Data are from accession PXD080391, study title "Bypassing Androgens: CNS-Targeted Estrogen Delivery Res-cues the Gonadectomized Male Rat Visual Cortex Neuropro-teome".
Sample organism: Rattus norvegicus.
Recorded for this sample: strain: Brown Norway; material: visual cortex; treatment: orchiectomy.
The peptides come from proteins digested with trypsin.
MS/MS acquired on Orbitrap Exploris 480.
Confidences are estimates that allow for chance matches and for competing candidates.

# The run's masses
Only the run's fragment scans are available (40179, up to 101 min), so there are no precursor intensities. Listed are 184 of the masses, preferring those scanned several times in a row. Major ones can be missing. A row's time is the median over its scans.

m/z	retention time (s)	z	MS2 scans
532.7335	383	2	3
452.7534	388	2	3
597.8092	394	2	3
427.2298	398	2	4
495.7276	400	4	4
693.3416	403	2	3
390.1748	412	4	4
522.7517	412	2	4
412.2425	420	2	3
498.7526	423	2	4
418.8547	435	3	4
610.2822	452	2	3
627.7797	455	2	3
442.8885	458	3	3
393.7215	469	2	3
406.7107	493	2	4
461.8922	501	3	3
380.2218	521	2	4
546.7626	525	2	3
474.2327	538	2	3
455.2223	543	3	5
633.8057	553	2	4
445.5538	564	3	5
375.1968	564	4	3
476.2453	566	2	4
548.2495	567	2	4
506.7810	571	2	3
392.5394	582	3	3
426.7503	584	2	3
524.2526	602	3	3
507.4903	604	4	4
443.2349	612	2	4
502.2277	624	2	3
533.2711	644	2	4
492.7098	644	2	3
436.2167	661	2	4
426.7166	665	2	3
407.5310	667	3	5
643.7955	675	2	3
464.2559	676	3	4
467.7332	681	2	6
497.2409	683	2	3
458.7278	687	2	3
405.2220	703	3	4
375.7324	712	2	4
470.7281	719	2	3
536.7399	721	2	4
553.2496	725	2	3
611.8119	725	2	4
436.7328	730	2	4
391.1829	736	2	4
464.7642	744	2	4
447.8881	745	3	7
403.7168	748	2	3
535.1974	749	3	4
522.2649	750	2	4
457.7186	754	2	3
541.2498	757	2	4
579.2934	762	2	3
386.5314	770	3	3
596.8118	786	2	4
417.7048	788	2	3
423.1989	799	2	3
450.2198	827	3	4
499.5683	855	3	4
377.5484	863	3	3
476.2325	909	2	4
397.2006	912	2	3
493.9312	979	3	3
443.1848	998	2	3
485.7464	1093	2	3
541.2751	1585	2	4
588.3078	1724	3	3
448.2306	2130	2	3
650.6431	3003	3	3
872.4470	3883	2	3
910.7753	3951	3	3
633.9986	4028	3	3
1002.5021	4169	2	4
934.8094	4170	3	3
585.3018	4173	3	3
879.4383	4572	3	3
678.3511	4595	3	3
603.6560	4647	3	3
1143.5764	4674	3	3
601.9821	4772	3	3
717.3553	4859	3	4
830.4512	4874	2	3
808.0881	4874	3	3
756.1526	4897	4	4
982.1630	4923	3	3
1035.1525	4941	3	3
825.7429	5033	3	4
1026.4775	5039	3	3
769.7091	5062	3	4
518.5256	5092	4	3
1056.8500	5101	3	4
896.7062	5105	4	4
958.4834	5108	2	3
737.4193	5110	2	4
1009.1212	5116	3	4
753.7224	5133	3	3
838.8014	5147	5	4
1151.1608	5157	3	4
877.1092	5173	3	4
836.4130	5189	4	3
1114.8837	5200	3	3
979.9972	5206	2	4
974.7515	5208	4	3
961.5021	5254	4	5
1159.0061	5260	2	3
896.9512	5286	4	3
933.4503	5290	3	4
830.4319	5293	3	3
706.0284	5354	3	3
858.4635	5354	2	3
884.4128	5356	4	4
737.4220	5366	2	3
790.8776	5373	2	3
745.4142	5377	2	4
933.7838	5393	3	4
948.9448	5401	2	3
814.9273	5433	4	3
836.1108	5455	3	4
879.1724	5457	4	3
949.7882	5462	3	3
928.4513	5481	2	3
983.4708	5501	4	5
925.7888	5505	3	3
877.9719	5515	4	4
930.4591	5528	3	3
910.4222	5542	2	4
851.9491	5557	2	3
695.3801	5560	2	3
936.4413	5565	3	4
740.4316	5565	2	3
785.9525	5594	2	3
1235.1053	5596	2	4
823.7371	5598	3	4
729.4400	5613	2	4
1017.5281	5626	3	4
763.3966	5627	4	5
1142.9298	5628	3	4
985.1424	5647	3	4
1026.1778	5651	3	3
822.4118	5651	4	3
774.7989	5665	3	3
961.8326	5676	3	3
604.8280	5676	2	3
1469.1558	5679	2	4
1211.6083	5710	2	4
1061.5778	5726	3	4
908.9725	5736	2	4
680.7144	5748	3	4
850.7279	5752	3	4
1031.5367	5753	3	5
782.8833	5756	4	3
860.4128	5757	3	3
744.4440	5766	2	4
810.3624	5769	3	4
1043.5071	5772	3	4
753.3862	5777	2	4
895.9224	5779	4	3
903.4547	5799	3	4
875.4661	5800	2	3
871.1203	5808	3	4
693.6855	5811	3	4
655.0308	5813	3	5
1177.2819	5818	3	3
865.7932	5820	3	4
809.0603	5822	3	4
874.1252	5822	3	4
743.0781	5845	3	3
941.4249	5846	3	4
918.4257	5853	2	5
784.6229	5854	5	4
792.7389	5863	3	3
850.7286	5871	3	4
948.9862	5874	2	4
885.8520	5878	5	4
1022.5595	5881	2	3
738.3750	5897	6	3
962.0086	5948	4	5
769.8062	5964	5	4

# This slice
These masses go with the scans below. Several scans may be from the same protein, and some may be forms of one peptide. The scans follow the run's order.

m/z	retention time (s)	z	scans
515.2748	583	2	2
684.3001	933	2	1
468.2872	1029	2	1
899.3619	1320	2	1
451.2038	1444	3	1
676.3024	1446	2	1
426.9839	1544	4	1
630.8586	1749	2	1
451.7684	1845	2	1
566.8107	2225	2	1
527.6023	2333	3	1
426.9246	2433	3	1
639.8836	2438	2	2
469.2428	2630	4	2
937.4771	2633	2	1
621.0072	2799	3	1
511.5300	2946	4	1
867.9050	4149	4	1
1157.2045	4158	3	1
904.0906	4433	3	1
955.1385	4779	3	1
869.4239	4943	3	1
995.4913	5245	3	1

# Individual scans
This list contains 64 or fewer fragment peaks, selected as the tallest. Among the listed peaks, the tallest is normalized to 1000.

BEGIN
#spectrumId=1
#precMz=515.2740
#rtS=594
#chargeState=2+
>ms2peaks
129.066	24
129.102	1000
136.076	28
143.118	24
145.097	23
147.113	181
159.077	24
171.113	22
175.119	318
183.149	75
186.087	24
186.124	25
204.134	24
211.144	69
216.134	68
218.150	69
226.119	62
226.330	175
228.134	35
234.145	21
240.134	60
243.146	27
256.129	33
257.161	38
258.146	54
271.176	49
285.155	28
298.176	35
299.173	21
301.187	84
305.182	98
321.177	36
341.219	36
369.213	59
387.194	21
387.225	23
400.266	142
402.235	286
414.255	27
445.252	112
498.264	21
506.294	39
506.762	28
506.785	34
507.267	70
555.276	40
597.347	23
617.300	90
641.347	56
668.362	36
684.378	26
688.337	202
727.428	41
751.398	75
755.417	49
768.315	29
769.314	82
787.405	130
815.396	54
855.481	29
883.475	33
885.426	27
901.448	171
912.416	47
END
Sequences that fit:
#1 KNVAGDGVNR (confidence 0.99)
Source protein: Rabphilin-3A (Rph3a, P47709)
What each peak is: y1 at 175.12, y4 at 445.25, y6 at 617.30, y7 at 688.34, y8 at 787.41, y9 at 901.45, b2 at 243.15, b2-NH3 at 226.12, parent-NH3 2+ at 506.76, int(VAG) at 228.13, int(NVA) at 285.16

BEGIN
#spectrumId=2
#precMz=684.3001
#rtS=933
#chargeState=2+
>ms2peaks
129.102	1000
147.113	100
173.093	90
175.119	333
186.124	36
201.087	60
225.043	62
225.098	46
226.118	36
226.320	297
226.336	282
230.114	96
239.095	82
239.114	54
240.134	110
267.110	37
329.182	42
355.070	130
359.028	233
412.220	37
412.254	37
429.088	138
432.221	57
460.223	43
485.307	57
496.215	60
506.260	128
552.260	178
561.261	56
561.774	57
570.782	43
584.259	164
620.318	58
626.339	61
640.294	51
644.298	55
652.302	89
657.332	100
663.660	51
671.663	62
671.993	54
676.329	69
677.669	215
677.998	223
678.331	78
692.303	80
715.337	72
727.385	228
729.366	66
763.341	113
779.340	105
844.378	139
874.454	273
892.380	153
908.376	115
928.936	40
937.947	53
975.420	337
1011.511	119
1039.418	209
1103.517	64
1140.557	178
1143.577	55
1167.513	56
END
Sequences that fit:
#1 AEKM(ox)EAMEQER (confidence 0.85)
#2 AEKMEAM(ox)EQER (confidence 0.15)
Source protein: a variant or close relative of Rabphilin-3A (Rph3a, P47709)
What each peak is, taking the likeliest candidate: y1 at 175.12, y3 at 432.22, y4 at 561.26, y5 at 692.30, y6 at 763.34, y7 at 892.38, y8 at 1039.42, y9 at 1167.51, y9 2+ at 584.26, b2 at 201.09, b3 at 329.18, y8-CH4SO at 975.42, y9-CH4SO at 1103.52, y9-CH4SO 2+ at 552.26, b4-CH4SO at 412.22, a2 at 173.09, parent-CH4SO 2+ at 652.30

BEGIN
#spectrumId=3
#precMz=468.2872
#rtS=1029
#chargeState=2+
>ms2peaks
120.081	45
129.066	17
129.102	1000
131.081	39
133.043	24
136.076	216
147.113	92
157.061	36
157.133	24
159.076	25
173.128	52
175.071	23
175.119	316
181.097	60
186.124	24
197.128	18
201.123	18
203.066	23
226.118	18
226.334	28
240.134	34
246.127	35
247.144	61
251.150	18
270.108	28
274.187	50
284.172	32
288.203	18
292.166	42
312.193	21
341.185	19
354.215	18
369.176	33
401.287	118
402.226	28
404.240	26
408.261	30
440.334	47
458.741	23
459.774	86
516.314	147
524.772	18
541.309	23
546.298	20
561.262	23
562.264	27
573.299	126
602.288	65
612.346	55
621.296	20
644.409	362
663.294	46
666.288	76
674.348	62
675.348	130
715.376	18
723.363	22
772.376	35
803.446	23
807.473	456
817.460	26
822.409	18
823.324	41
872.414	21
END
Sequences that fit:
#1 KYKDIIR (confidence 0.99)
Source protein: Astrocytic phosphoprotein PEA-15 (Pea15, Q5U318)
What each peak is: y1 at 175.12, y2 at 288.20, y3 at 401.29, y4 at 516.31, y5 at 644.41, y6 at 807.47, y6 2+ at 404.24, b2 at 292.17, parent-NH3 2+ at 459.77, imm Y at 136.08

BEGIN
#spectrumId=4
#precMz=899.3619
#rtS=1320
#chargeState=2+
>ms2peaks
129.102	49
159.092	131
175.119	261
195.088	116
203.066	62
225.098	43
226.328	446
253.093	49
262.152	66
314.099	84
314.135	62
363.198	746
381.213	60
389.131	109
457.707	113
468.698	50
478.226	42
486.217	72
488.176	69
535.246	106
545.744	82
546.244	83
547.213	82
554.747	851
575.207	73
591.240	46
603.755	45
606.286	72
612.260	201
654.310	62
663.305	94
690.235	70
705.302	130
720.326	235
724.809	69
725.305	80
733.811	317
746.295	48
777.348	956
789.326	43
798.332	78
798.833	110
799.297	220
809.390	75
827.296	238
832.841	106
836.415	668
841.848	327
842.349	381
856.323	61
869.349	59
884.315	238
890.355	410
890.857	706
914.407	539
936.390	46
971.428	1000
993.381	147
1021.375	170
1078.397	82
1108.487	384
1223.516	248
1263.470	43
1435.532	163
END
Sequences that fit:
#1 DSEGWDHGHGGGAGDTSR (confidence 0.99)
Source protein: Rabphilin-3A (Rph3a, P47709)
What each peak is: y1 at 175.12, y2 at 262.15, y3 at 363.20, y4 at 478.23, y5 at 535.25, y6 at 606.29, y7 at 663.31, y8 at 720.33, y9 at 777.35, y10 at 914.41, y10 2+ at 457.71, y11 at 971.43, y11 2+ at 486.22, y12 at 1108.49, y12 2+ at 554.75, y13 at 1223.52, y13 2+ at 612.26, y14 2+ at 705.30, y15 2+ at 733.81, y16 2+ at 798.33, y17 2+ at 841.85, b2 at 203.07, b4 at 389.13, b5 at 575.21, b6 at 690.24, b7 at 827.30, b8 at 884.32, b9 at 1021.38, b10 at 1078.40, b13 at 1263.47, b15 at 1435.53, y12-H2O 2+ at 545.74, y15-H2O 2+ at 724.81, y16-H2O 2+ at 789.33, y17-H2O 2+ at 832.84, b3-H2O at 314.10, a5 at 547.21, a7 at 799.30, a8 at 856.32, a9 at 993.38, parent-H2O 2+ at 890.36, parent-NH3 2+ at 890.86, int(HG) at 195.09, int(DH-CO) at 225.10, int(DH) at 253.09, int(EGWD) at 488.18, imm W at 159.09, y12-H2O 2+ isotope at 546.24, y15-H2O 2+ isotope at 725.31, y16 2+ isotope at 798.83, y17 2+ isotope at 842.35

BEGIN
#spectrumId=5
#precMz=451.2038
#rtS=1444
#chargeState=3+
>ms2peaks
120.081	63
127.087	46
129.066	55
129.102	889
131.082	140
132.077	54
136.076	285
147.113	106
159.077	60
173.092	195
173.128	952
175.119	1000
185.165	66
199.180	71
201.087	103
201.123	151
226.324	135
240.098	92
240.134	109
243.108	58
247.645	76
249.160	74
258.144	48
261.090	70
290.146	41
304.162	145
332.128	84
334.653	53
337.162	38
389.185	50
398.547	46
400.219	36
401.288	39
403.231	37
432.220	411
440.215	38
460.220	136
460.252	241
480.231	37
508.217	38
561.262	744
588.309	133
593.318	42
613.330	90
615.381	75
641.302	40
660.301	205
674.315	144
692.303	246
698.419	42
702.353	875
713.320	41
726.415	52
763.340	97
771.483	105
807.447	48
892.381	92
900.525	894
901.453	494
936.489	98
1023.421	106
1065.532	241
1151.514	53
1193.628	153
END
Against scan 2, the neutral mass is about 16.00 Da lighter. The peaks in common include that scan's b2, y1, y3, y4, y5, y6 and y7. Moved by the same mass: scan 2's y8 to 1023.42, y9 to 1151.51.
Sequences that fit:
#1 AEKMEAMEQER (confidence 0.99)
Source protein: a variant or close relative of Rabphilin-3A (Rph3a, P47709)
What each peak is: y1 at 175.12, y2 at 304.16, y3 at 432.22, y4 at 561.26, y5 at 692.30, y6 at 763.34, y7 at 892.38, y8 at 1023.42, y9 at 1151.51, b2 at 201.09, b4 at 460.22, b6 at 660.30, a2 at 173.09, int(MEA) at 332.13, int(EKM) at 389.19

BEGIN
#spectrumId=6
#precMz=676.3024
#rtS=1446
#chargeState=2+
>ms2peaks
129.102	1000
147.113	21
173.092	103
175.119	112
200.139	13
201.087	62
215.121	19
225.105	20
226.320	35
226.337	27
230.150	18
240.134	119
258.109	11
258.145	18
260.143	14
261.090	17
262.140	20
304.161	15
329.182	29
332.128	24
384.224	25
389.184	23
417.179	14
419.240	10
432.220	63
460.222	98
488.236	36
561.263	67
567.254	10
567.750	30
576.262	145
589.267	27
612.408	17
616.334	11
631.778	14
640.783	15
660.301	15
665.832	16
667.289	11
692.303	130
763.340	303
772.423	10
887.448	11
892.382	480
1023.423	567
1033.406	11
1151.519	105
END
Same neutral mass as scan 5, at another charge and at about the same time. Shared peaks include that scan's y2, y3, y4, y5, y6, y7, y8 and y9.
Sequences that fit:
#1 AEKMEAMEQER (confidence 0.99)
Source protein: a variant or close relative of Rabphilin-3A (Rph3a, P47709)
What each peak is: y1 at 175.12, y2 at 304.16, y3 at 432.22, y4 at 561.26, y5 at 692.30, y6 at 763.34, y7 at 892.38, y8 at 1023.42, y9 at 1151.52, y9 2+ at 576.26, y10 2+ at 640.78, b2 at 201.09, b3 at 329.18, b4 at 460.22, b5 at 589.27, b6 at 660.30, y9-H2O 2+ at 567.25, y9-NH3 2+ at 567.75, y10-H2O 2+ at 631.78, a2 at 173.09, int(EK-CO) at 230.15, int(EK-H2O) at 240.13, int(EQ) at 258.11, int(EK) at 258.15, int(KM) at 260.14, int(ME) at 261.09, int(MEA) at 332.13, int(EKM) at 389.18

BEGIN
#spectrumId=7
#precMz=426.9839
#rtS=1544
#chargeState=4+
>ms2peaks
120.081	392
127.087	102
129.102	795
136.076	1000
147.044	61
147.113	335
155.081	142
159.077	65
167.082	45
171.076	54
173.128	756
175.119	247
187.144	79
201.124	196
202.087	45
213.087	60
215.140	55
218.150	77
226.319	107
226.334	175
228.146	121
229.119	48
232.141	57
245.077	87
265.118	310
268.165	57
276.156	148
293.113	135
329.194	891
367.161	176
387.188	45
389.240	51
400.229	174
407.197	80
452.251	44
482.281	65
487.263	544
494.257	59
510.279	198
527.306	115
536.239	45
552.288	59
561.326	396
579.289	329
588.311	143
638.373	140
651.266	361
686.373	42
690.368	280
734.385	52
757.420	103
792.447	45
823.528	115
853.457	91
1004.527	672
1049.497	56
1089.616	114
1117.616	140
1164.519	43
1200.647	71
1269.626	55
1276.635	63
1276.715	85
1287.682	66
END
Sequences that fit:
#1 RAPGQKPGPDLTSAPGR (confidence 0.99)
Source protein: Rabphilin-3A (Rph3a, P47709)
What each peak is: y1 at 175.12, y2 at 232.14, y3 at 329.19, y4 at 400.23, y5 at 487.26, y6 at 588.31, b2 at 228.15, b5 at 510.28, b6 at 638.37, b8 at 792.45, b10 at 1004.53, b11 at 1117.62, b10-NH3 2+ at 494.26, b12-H2O at 1200.65, b13-H2O at 1287.68, a5 at 482.28, a11 at 1089.62, int(PGPD) at 367.16

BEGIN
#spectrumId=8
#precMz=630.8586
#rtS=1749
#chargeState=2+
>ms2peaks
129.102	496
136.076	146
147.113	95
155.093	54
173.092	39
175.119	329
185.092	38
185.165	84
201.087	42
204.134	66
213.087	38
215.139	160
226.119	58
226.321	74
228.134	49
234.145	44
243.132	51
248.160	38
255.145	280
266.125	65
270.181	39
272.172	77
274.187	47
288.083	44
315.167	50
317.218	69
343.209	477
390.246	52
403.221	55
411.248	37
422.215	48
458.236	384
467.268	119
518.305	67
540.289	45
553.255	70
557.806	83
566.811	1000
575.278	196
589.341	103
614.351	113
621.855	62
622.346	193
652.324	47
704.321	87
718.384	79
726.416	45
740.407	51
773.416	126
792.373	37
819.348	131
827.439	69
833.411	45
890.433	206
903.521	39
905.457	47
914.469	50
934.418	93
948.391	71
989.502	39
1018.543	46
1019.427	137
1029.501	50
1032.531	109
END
Sequences that fit:
#1 LVDRLETMRK (confidence 0.90)
Source protein: Rabphilin-3A (Rph3a, P47709)
What each peak is: y1 at 147.11, y7 2+ at 467.27, b6 at 726.42, b9 2+ at 557.81, y1-H2O at 129.10, a2 at 185.17, parent-H2O 2+ at 621.86, parent-NH3 2+ at 622.35

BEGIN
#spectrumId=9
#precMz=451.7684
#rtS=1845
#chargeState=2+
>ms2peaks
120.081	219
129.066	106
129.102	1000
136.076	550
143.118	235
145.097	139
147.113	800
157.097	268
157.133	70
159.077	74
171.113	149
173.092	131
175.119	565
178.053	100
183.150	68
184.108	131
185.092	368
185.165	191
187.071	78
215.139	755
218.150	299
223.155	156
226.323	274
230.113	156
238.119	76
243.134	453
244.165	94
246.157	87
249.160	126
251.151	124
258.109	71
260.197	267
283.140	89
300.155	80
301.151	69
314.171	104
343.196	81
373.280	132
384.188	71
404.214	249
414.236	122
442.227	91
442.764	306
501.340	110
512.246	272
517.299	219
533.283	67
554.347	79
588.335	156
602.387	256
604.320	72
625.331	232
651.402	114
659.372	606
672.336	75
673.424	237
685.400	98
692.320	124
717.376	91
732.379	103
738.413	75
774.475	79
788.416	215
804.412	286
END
Sequences that fit:
#1 QTATQLLK (confidence 0.99)
Source protein: Large ribosomal subunit protein eL8 (Rpl7a, P62425)
What each peak is: y1 at 147.11, y2 at 260.20, y3 at 373.28, y4 at 501.34, y5 at 602.39, y6 at 673.42, y7 at 774.48, b2 at 230.11, b3 at 301.15, y1-H2O at 129.10, b3-H2O at 283.14, b4-H2O at 384.19, b5-H2O at 512.25, b6-H2O at 625.33, b7-H2O at 738.41, parent-H2O 2+ at 442.76, int(TQL) at 343.20, int(ATQL) at 414.24

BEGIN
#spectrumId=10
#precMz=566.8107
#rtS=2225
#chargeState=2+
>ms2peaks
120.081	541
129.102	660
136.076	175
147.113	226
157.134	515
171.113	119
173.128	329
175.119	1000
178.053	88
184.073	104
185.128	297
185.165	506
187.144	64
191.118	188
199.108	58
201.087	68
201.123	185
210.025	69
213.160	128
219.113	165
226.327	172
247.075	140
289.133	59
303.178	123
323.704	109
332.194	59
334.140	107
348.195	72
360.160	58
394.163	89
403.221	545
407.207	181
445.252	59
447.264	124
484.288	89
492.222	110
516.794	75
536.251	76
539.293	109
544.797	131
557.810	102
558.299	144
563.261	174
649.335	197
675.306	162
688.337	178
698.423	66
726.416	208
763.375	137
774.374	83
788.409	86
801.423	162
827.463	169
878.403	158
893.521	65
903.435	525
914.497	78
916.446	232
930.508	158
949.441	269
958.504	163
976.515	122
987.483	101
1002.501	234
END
Sequences that fit:
#1 LVDRLETMR (confidence 0.99)
Source protein: Rabphilin-3A (Rph3a, P47709)
What each peak is: y1 at 175.12, y3 at 407.21, y4 at 536.25, y5 at 649.34, y6 2+ at 403.22, b2 at 213.16, b4 at 484.29, b6 at 726.42, b7 at 827.46, b8 at 958.50, y2-NH3 at 289.13, y6-NH3 at 788.41, y7-NH3 at 903.44, y8-NH3 at 1002.50, a2 at 185.17, a6 at 698.42, a8 at 930.51, parent-H2O 2+ at 557.81, parent-NH3 2+ at 558.30

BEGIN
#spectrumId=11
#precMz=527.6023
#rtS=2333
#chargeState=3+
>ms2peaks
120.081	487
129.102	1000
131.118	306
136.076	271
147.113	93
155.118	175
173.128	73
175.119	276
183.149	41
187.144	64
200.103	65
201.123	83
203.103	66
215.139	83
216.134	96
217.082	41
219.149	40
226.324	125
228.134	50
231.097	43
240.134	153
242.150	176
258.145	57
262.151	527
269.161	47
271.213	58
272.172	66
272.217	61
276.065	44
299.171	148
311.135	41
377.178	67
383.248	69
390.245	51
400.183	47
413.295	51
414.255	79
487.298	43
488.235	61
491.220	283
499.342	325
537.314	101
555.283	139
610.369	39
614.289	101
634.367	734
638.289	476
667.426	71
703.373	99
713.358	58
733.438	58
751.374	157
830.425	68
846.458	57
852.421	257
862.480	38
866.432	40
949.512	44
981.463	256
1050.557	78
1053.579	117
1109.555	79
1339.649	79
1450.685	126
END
Sequences that fit:
#1 LQTEKETLFNDSR (confidence 0.99)
Source protein: GRIP1-associated protein 1 (Gripap1, Q9JHZ4)
What each peak is: y1 at 175.12, y2 at 262.15, y3 at 377.18, y4 at 491.22, y5 at 638.29, y6 at 751.37, y7 at 852.42, y8 at 981.46, y9 at 1109.56, y9 2+ at 555.28, y11 at 1339.65, b2 at 242.15, b7 at 830.43, y5-NH3 2+ at 311.14, y12-NH3 at 1450.69, int(TEKE) at 488.24, imm F at 120.08

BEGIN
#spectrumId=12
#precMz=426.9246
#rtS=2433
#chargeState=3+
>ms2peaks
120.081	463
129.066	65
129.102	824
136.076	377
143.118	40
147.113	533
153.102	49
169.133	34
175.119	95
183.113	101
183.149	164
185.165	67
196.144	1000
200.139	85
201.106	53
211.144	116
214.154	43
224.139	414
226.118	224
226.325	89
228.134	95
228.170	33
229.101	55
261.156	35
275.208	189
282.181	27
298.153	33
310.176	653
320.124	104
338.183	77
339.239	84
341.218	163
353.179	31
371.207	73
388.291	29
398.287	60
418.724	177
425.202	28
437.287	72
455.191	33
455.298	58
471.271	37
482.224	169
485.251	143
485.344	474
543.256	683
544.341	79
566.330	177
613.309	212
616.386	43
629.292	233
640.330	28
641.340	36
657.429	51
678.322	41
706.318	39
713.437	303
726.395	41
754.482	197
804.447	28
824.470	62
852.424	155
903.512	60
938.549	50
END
Sequences that fit:
#1 QVLPQPMPIKK (confidence 0.99)
Source protein: Rabphilin-3A (Rph3a, P47709)
What each peak is: y1 at 147.11, y2 at 275.21, y3 at 388.29, y4 at 485.34, y5 at 616.39, y6 at 713.44, y8 at 938.55, b2 at 228.13, b3 at 341.22, b5 at 566.33, y1-H2O at 129.10, y7-NH3 at 824.47, a2 at 200.14, int(PIK) at 339.24

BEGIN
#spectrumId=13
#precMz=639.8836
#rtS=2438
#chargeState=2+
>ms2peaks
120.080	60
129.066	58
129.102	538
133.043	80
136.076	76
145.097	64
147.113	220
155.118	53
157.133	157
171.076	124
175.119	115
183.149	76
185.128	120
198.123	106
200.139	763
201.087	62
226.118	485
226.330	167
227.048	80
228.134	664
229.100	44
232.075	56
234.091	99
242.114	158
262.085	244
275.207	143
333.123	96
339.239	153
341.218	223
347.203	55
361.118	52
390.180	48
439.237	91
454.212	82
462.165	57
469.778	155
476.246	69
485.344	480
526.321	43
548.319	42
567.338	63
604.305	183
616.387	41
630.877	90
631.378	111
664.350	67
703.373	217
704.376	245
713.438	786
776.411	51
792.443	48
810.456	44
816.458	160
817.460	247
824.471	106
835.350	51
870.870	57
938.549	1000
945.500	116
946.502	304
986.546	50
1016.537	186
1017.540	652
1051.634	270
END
Same neutral mass as scan 12, in a different charge state and at about the same time. Recurring here: that scan's b2, b3, y1, y2, y4, y5, y6 and y8.
Sequences that fit:
#1 QVLPQPMPIKK (confidence 0.99)
Source protein: Rabphilin-3A (Rph3a, P47709)
What each peak is: y1 at 147.11, y2 at 275.21, y4 at 485.34, y5 at 616.39, y6 at 713.44, y8 at 938.55, y8 2+ at 469.78, y9 at 1051.63, y9 2+ at 526.32, b2 at 228.13, b3 at 341.22, y1-H2O at 129.10, y7-NH3 at 824.47, y10-NH3 2+ at 567.34, b5-H2O at 548.32, b7-H2O at 776.41, b9-H2O at 986.55, a2 at 200.14, parent-H2O 2+ at 630.88, int(PQ-CO) at 198.12, int(PQ) at 226.12, int(PM) at 229.10, int(PIK) at 339.24, int(PMPI) at 439.24, int(PQPM) at 454.21, int(PQPMPI) at 664.35, parent-H2O 2+ isotope at 631.38
Apparently also in the isolation window: TC(cam)AELVQEATR (2+, m/z 639.31): y1 at 175.12, b2 at 262.09, b3 at 333.12, y3 at 347.20, b4 at 462.17, y4 at 476.25, y5 at 604.31, y6 at 703.37, y7 at 816.46, y8 at 945.50, y9 at 1016.54

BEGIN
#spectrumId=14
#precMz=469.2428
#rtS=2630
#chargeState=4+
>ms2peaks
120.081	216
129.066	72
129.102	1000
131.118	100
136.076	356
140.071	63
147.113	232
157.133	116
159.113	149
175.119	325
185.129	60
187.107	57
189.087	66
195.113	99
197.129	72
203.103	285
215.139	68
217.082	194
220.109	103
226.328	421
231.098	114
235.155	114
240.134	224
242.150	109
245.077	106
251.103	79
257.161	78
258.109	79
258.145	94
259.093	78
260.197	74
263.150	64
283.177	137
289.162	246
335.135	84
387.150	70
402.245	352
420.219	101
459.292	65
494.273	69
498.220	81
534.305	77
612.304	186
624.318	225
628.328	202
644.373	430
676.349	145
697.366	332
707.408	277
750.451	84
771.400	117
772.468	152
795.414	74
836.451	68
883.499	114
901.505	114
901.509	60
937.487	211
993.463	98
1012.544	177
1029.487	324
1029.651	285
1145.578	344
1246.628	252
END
Sequences that fit:
#1 KQEELTDEEKEIINR (confidence 0.99)
Source protein: Rabphilin-3A (Rph3a, P47709)
What each peak is: y1 at 175.12, y2 at 289.16, y3 at 402.25, y5 at 644.37, y6 at 772.47, y7 at 901.51, y9 at 1145.58, y10 at 1246.63, b2 at 257.16, b5 at 628.33, y7-H2O at 883.50, y8-H2O at 1012.54, b2-NH3 at 240.13, b2-H2O 2+ at 120.08, b4-NH3 at 498.22, int(QEE) at 387.15

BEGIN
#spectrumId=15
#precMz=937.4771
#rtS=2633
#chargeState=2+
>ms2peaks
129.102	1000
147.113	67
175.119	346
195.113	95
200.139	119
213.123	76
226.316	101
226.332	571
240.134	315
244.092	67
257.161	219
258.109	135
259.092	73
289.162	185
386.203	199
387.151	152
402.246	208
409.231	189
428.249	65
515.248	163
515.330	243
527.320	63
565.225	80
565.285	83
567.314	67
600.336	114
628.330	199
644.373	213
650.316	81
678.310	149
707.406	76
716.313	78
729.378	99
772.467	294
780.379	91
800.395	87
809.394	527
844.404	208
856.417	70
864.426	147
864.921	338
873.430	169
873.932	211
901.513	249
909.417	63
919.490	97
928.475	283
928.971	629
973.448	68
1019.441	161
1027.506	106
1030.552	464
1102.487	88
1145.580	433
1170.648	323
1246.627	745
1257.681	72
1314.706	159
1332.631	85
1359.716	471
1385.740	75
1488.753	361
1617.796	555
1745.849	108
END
Same neutral mass as scan 14, at another charge and at about the same time. The peaks in common include that scan's y1, y2, y3, y5, y6, y7, y9 and y10.
Sequences that fit:
#1 KQEELTDEEKEIINR (confidence 0.99)
Source protein: Rabphilin-3A (Rph3a, P47709)
What each peak is: y1 at 175.12, y2 at 289.16, y3 at 402.25, y4 at 515.33, y5 at 644.37, y6 at 772.47, y7 at 901.51, y8 at 1030.55, y9 at 1145.58, y10 at 1246.63, y11 at 1359.72, y12 at 1488.75, y13 at 1617.80, y13 2+ at 809.39, y14 at 1745.85, y14 2+ at 873.43, b2 at 257.16, b3 at 386.20, b4 at 515.25, b5 at 628.33, b6 at 729.38, b7 at 844.40, b8 at 973.45, b9 at 1102.49, y13-H2O 2+ at 800.40, y14-H2O 2+ at 864.43, y14-NH3 2+ at 864.92, b2-NH3 at 240.13, a5 at 600.34, parent-H2O 2+ at 928.48, parent-NH3 2+ at 928.97, int(QE) at 258.11, int(EE) at 259.09, int(QEE) at 387.15, y14 2+ isotope at 873.93

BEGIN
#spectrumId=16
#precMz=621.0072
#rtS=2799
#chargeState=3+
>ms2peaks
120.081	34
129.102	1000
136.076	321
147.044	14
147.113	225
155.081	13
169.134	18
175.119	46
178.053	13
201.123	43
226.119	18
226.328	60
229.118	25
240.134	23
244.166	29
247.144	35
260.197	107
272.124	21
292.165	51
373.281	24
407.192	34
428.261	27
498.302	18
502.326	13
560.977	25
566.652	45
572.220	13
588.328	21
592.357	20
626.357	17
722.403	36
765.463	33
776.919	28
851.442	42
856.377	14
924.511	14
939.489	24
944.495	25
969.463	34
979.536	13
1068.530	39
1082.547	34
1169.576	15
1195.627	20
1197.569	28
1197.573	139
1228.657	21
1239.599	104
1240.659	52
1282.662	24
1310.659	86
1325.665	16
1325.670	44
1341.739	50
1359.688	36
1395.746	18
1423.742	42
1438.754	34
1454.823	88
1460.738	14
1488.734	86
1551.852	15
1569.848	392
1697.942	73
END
Sequences that fit:
#1 YKDIIRQPSEEEIIK (confidence 0.99)
Source protein: Astrocytic phosphoprotein PEA-15 (Pea15, Q5U318)
What each peak is: y1 at 147.11, y2 at 260.20, y3 at 373.28, y4 at 502.33, y8 at 944.50, y10 at 1228.66, y11 at 1341.74, y12 at 1454.82, y13 at 1569.85, y14 at 1697.94, y14 3+ at 566.65, b2 at 292.17, b3 at 407.19, b11 at 1359.69, b12 at 1488.73, y1-H2O at 129.10, y13-NH3 2+ at 776.92, a12 at 1460.74, int(DIIR) at 498.30, int(PSEEE) at 572.22, imm Y at 136.08

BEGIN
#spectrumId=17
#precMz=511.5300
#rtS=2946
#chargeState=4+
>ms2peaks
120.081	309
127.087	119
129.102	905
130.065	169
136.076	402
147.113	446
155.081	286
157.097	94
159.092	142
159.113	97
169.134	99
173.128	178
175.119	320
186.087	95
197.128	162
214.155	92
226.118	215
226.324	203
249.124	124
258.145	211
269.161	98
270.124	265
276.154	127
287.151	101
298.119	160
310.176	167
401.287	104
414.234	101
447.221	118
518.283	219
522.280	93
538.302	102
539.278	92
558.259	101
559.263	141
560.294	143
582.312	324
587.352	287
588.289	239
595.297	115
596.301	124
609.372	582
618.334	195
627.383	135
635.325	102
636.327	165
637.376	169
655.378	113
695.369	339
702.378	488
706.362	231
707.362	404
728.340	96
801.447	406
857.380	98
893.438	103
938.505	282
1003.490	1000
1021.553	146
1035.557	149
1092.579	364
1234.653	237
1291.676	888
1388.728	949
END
Sequences that fit:
#1 QLKEGVPGAAGPHVDGELLR (confidence 0.99)
Source protein: GRIP1-associated protein 1 (Gripap1, Q9JHZ4)
What each peak is: y1 at 175.12, y3 at 401.29, y5 at 587.35, y6 at 702.38, y7 at 801.45, y8 at 938.51, y9 at 1035.56, y9 2+ at 518.28, y10 at 1092.58, y11 2+ at 582.31, y12 at 1234.65, y13 at 1291.68, y14 at 1388.73, b6 at 655.38, b5-H2O at 538.30, b5-NH3 at 539.28, a2 at 214.16, a6 at 627.38, int(PGA) at 226.12, int(KEGV) at 414.23

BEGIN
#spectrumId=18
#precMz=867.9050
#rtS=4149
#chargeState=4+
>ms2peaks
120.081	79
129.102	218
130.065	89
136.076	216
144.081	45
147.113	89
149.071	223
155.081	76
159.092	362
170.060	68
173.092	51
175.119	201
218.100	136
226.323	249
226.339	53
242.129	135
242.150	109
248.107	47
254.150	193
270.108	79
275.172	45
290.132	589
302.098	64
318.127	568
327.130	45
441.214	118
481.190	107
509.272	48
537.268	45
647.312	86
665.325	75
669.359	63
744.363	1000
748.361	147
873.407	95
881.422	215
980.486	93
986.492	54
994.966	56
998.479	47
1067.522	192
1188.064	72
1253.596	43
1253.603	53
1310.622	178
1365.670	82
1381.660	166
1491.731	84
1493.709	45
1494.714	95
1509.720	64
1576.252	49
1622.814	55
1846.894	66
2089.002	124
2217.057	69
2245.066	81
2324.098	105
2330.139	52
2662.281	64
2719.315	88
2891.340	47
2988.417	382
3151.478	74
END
Sequences that fit:
#1 WMYPGDGPLQSNDKEQLQAGWSVHPGAQTDR (confidence 0.99)
Source protein: Rabphilin-3A (Rph3a, P47709)
What each peak is: y1 at 175.12, y6 at 647.31, y7 at 744.36, y8 at 881.42, y8 2+ at 441.21, y9 at 980.49, y10 at 1067.52, y11 at 1253.60, y12 at 1310.62, y13 at 1381.66, y14 at 1509.72, y15 at 1622.81, y21 at 2324.10, y24 at 2662.28, y25 at 2719.32, y28 at 2988.42, y28 2+ at 1494.71, y29 at 3151.48, y29 2+ at 1576.25, b2 at 318.13, b3 at 481.19, a2 at 290.13, int(PG) at 155.08, int(LQ) at 242.15, int(PGD) at 270.11, int(PGDG) at 327.13, int(PGDGPL) at 537.27, imm Y at 136.08, imm W at 159.09
Apparently also in the isolation window: ATVLQNQLDESQQERNDLMQLK (3+, m/z 867.77): y1 at 147.11, b2 at 173.09, y15 at 1846.89, y17 at 2089.00, y18 at 2217.06, y19 at 2330.14

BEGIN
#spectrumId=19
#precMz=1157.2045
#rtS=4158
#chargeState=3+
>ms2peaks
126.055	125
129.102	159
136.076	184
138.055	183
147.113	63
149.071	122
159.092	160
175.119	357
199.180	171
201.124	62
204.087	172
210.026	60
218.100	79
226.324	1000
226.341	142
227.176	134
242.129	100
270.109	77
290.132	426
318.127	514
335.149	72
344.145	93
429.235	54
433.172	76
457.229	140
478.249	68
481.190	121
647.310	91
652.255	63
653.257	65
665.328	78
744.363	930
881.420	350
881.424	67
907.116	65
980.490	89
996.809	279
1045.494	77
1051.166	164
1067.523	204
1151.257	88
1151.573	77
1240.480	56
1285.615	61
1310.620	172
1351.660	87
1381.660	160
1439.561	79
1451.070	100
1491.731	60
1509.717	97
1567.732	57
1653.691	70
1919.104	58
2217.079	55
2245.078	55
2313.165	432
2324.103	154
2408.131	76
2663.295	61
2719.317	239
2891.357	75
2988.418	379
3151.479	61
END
Sequences that fit:
#1 WMYPGDGPLQSNDKEQLQAGWSVHPGAQTDR isolated at M+1 (confidence 0.90)
Source protein: Rabphilin-3A (Rph3a, P47709)
What each peak is: y1 at 175.12, y6 at 647.31, y7 at 744.36, y8 at 881.42, y9 at 980.49, y10 at 1067.52, y12 at 1310.62, y13 at 1381.66, y14 at 1509.72, y21 at 2324.10, y25 at 2719.32, y27 at 2891.36, y28 at 2988.42, y28 3+ at 996.81, y29 at 3151.48, y29 3+ at 1051.17, b2 at 318.13, b3 at 481.19, y25-NH3 2+ at 1351.66, y29-NH3 2+ at 1567.73, a2 at 290.13, int(PGD) at 270.11, int(YPGD) at 433.17, imm Y at 136.08, imm W at 159.09

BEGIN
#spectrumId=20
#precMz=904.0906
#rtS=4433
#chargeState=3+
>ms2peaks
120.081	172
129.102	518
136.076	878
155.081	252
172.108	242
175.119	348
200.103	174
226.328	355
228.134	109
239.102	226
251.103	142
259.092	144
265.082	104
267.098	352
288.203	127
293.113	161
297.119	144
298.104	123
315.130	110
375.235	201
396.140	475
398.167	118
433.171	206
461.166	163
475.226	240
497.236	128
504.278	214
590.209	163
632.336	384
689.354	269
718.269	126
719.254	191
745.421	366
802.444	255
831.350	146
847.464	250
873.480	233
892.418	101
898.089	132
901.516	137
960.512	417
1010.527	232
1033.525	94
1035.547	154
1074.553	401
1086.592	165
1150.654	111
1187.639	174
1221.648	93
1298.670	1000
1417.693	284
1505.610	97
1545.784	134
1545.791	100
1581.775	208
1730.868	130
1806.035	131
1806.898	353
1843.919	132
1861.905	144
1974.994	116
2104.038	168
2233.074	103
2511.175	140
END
Sequences that fit:
#1 QADYEELMGQKDDLNSQLQESLR (confidence 0.99)
Source protein: GRIP1-associated protein 1 (Gripap1, Q9JHZ4)
What each peak is: y1 at 175.12, y2 at 288.20, y3 at 375.24, y4 at 504.28, y5 at 632.34, y6 at 745.42, y7 at 873.48, y8 at 960.51, y9 at 1074.55, y10 at 1187.64, y12 at 1417.69, y13 at 1545.78, y15 at 1730.87, y16 at 1861.91, y17 at 1974.99, y18 at 2104.04, y19 at 2233.07, y21 at 2511.18, b2 at 200.10, b3 at 315.13, b3-H2O at 297.12, b3-NH3 at 298.10, b4-NH3 at 461.17, b5-NH3 at 590.21, b6-H2O at 718.27, b6-NH3 at 719.25, b7-H2O at 831.35, b13-H2O at 1505.61, a2 at 172.11, parent-H2O 3+ at 898.09, int(LN) at 228.13, int(EE) at 259.09, int(YE) at 293.11, imm Y at 136.08

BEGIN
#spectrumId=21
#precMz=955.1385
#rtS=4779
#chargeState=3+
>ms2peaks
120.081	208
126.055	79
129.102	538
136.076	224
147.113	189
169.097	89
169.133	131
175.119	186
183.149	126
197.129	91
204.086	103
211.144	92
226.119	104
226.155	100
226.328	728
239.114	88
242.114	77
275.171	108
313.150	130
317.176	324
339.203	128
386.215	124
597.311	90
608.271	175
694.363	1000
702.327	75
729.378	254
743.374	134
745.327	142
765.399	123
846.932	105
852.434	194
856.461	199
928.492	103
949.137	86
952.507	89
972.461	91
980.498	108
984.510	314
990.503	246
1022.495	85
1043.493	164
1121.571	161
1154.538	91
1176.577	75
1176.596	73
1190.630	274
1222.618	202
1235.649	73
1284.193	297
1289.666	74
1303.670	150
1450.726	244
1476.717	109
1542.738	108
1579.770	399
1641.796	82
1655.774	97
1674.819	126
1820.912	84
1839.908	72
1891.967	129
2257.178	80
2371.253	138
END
Sequences that fit:
#1 TRELENLQHTVEELQAQVHSMDGAK (confidence 0.99)
Source protein: GRIP1-associated protein 1 (Gripap1, Q9JHZ4)
What each peak is: y1 at 147.11, y3 at 275.17, y6 at 608.27, y7 at 745.33, y9 at 972.46, y10 at 1043.49, y14 at 1542.74, y15 at 1641.80, b6 at 743.37, b7 at 856.46, b8 at 984.51, b9 at 1121.57, b10 at 1222.62, b12 at 1450.73, b13 at 1579.77, b14 2+ at 846.93, b15 at 1820.91, b16 at 1891.97, y1-H2O at 129.10, y11-NH3 at 1154.54, b11-H2O at 1303.67, parent-H2O 3+ at 949.14

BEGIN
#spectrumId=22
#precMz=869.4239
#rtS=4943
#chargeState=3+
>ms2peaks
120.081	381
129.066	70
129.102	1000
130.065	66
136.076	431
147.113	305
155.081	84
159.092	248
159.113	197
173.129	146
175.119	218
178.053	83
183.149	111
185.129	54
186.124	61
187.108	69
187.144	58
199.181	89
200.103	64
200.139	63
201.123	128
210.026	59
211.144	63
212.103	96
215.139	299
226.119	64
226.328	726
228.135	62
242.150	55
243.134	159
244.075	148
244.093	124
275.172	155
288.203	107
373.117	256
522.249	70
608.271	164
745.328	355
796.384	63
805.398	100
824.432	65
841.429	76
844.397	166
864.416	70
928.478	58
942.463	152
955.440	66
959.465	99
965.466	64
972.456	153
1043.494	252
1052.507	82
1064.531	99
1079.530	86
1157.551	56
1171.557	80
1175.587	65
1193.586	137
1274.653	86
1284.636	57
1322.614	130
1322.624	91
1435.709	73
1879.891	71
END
Relative to scan 21, this peptide measures about 257.14 Da lighter. Recurring here: that scan's y1, y3, y6, y7, y9 and y10. Shifted by that mass: scan 21's b9 to 864.42 (b7 here), b10 to 965.47 (b8 here), b12 to 1193.59 (b10 here), b13 to 1322.62 (b11 here).
Sequences that fit:
#1 ELENLQHTVEELQAQVHSMDGAK (confidence 0.99)
Source protein: GRIP1-associated protein 1 (Gripap1, Q9JHZ4)
What each peak is: y1 at 147.11, y3 at 275.17, y6 at 608.27, y7 at 745.33, y8 at 844.40, y9 at 972.46, y10 at 1043.49, y10 2+ at 522.25, y11 at 1171.56, y12 at 1284.64, y17 at 1879.89, b2 at 243.13, b7 at 864.42, b8 at 965.47, b9 at 1064.53, b10 at 1193.59, b11 at 1322.62, b12 at 1435.71, y1-H2O at 129.10, y2-H2O at 200.14, y2-NH3 at 201.12, y9-NH3 at 955.44, y19-NH3 2+ at 1052.51, b20-H2O 2+ at 1157.55, a2 at 215.14, int(DGA) at 244.09

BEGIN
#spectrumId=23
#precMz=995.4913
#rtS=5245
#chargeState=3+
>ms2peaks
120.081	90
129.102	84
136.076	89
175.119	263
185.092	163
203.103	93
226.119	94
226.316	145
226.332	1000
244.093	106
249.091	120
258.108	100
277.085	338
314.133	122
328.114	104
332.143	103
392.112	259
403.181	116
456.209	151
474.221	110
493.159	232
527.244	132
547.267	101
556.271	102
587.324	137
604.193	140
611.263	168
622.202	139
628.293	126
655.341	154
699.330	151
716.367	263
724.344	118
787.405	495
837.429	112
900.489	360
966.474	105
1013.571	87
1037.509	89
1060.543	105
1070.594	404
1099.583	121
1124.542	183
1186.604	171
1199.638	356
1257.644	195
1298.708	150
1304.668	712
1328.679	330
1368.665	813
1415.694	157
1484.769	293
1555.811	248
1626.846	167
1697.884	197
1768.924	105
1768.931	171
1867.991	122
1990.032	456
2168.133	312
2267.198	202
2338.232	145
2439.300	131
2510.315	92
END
Sequences that fit:
#1 ALQDQVSSQSADAQEQVEGLLAENNALR (confidence 0.90)
Source protein: GRIP1-associated protein 1 (Gripap1, Q9JHZ4)
What each peak is: y1 at 175.12, y5 at 587.32, y6 at 716.37, y7 at 787.41, y8 at 900.49, y9 at 1013.57, y10 at 1070.59, y11 at 1199.64, y12 at 1298.71, y14 at 1555.81, b5 at 556.27, b6 at 655.34, int(ADA) at 258.11

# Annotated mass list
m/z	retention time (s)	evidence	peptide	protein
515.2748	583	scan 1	KNVAGDGVNR	Rph3a
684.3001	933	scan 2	AEKM(ox)EAMEQER (site uncertain)	a variant or close relative of Rph3a
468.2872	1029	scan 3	KYKDIIR	Pea15
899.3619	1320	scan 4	DSEGWDHGHGGGAGDTSR	Rph3a
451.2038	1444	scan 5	AEKMEAMEQER	a variant or close relative of Rph3a
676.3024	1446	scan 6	AEKMEAMEQER	a variant or close relative of Rph3a
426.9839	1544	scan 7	RAPGQKPGPDLTSAPGR	Rph3a
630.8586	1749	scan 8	LVDRLETMRK	Rph3a
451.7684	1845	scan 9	QTATQLLK	Rpl7a
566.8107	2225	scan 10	LVDRLETMR	Rph3a
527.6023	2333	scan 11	LQTEKETLFNDSR	Gripap1
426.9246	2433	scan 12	QVLPQPMPIKK	Rph3a
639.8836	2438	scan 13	QVLPQPMPIKK	Rph3a
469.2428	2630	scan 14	KQEELTDEEKEIINR	Rph3a
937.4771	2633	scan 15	KQEELTDEEKEIINR	Rph3a
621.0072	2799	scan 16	YKDIIRQPSEEEIIK	Pea15
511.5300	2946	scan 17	QLKEGVPGAAGPHVDGELLR	Gripap1
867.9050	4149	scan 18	WMYPGDGPLQSNDKEQLQAGWSVHPGAQTDR	Rph3a
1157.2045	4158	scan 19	WMYPGDGPLQSNDKEQLQAGWSVHPGAQTDR isolated at M+1	Rph3a
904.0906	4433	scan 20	QADYEELMGQKDDLNSQLQESLR	Gripap1
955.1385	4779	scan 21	TRELENLQHTVEELQAQVHSMDGAK	Gripap1
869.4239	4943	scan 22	ELENLQHTVEELQAQVHSMDGAK	Gripap1
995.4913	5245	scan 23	ALQDQVSSQSADAQEQVEGLLAENNALR	Gripap1

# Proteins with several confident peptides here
- Scans 1, 2, 4, 5, 6, 7, 8, 10, 12, 13, 14, 15, 18 and 19: 9 peptides of Rabphilin-3A (Rph3a, P47709) or of its close relatives.
- Scans 3 and 16: 2 peptides of Astrocytic phosphoprotein PEA-15 (Pea15, Q5U318). These scans cover residues 107-122 of its 130 residues.
- Scans 11, 17, 20, 21, 22 and 23: 6 peptides of GRIP1-associated protein 1 (Gripap1, Q9JHZ4). These scans cover residues 116-135, 241-253, 308-335, 370-392 and 494-518 of its 837 residues.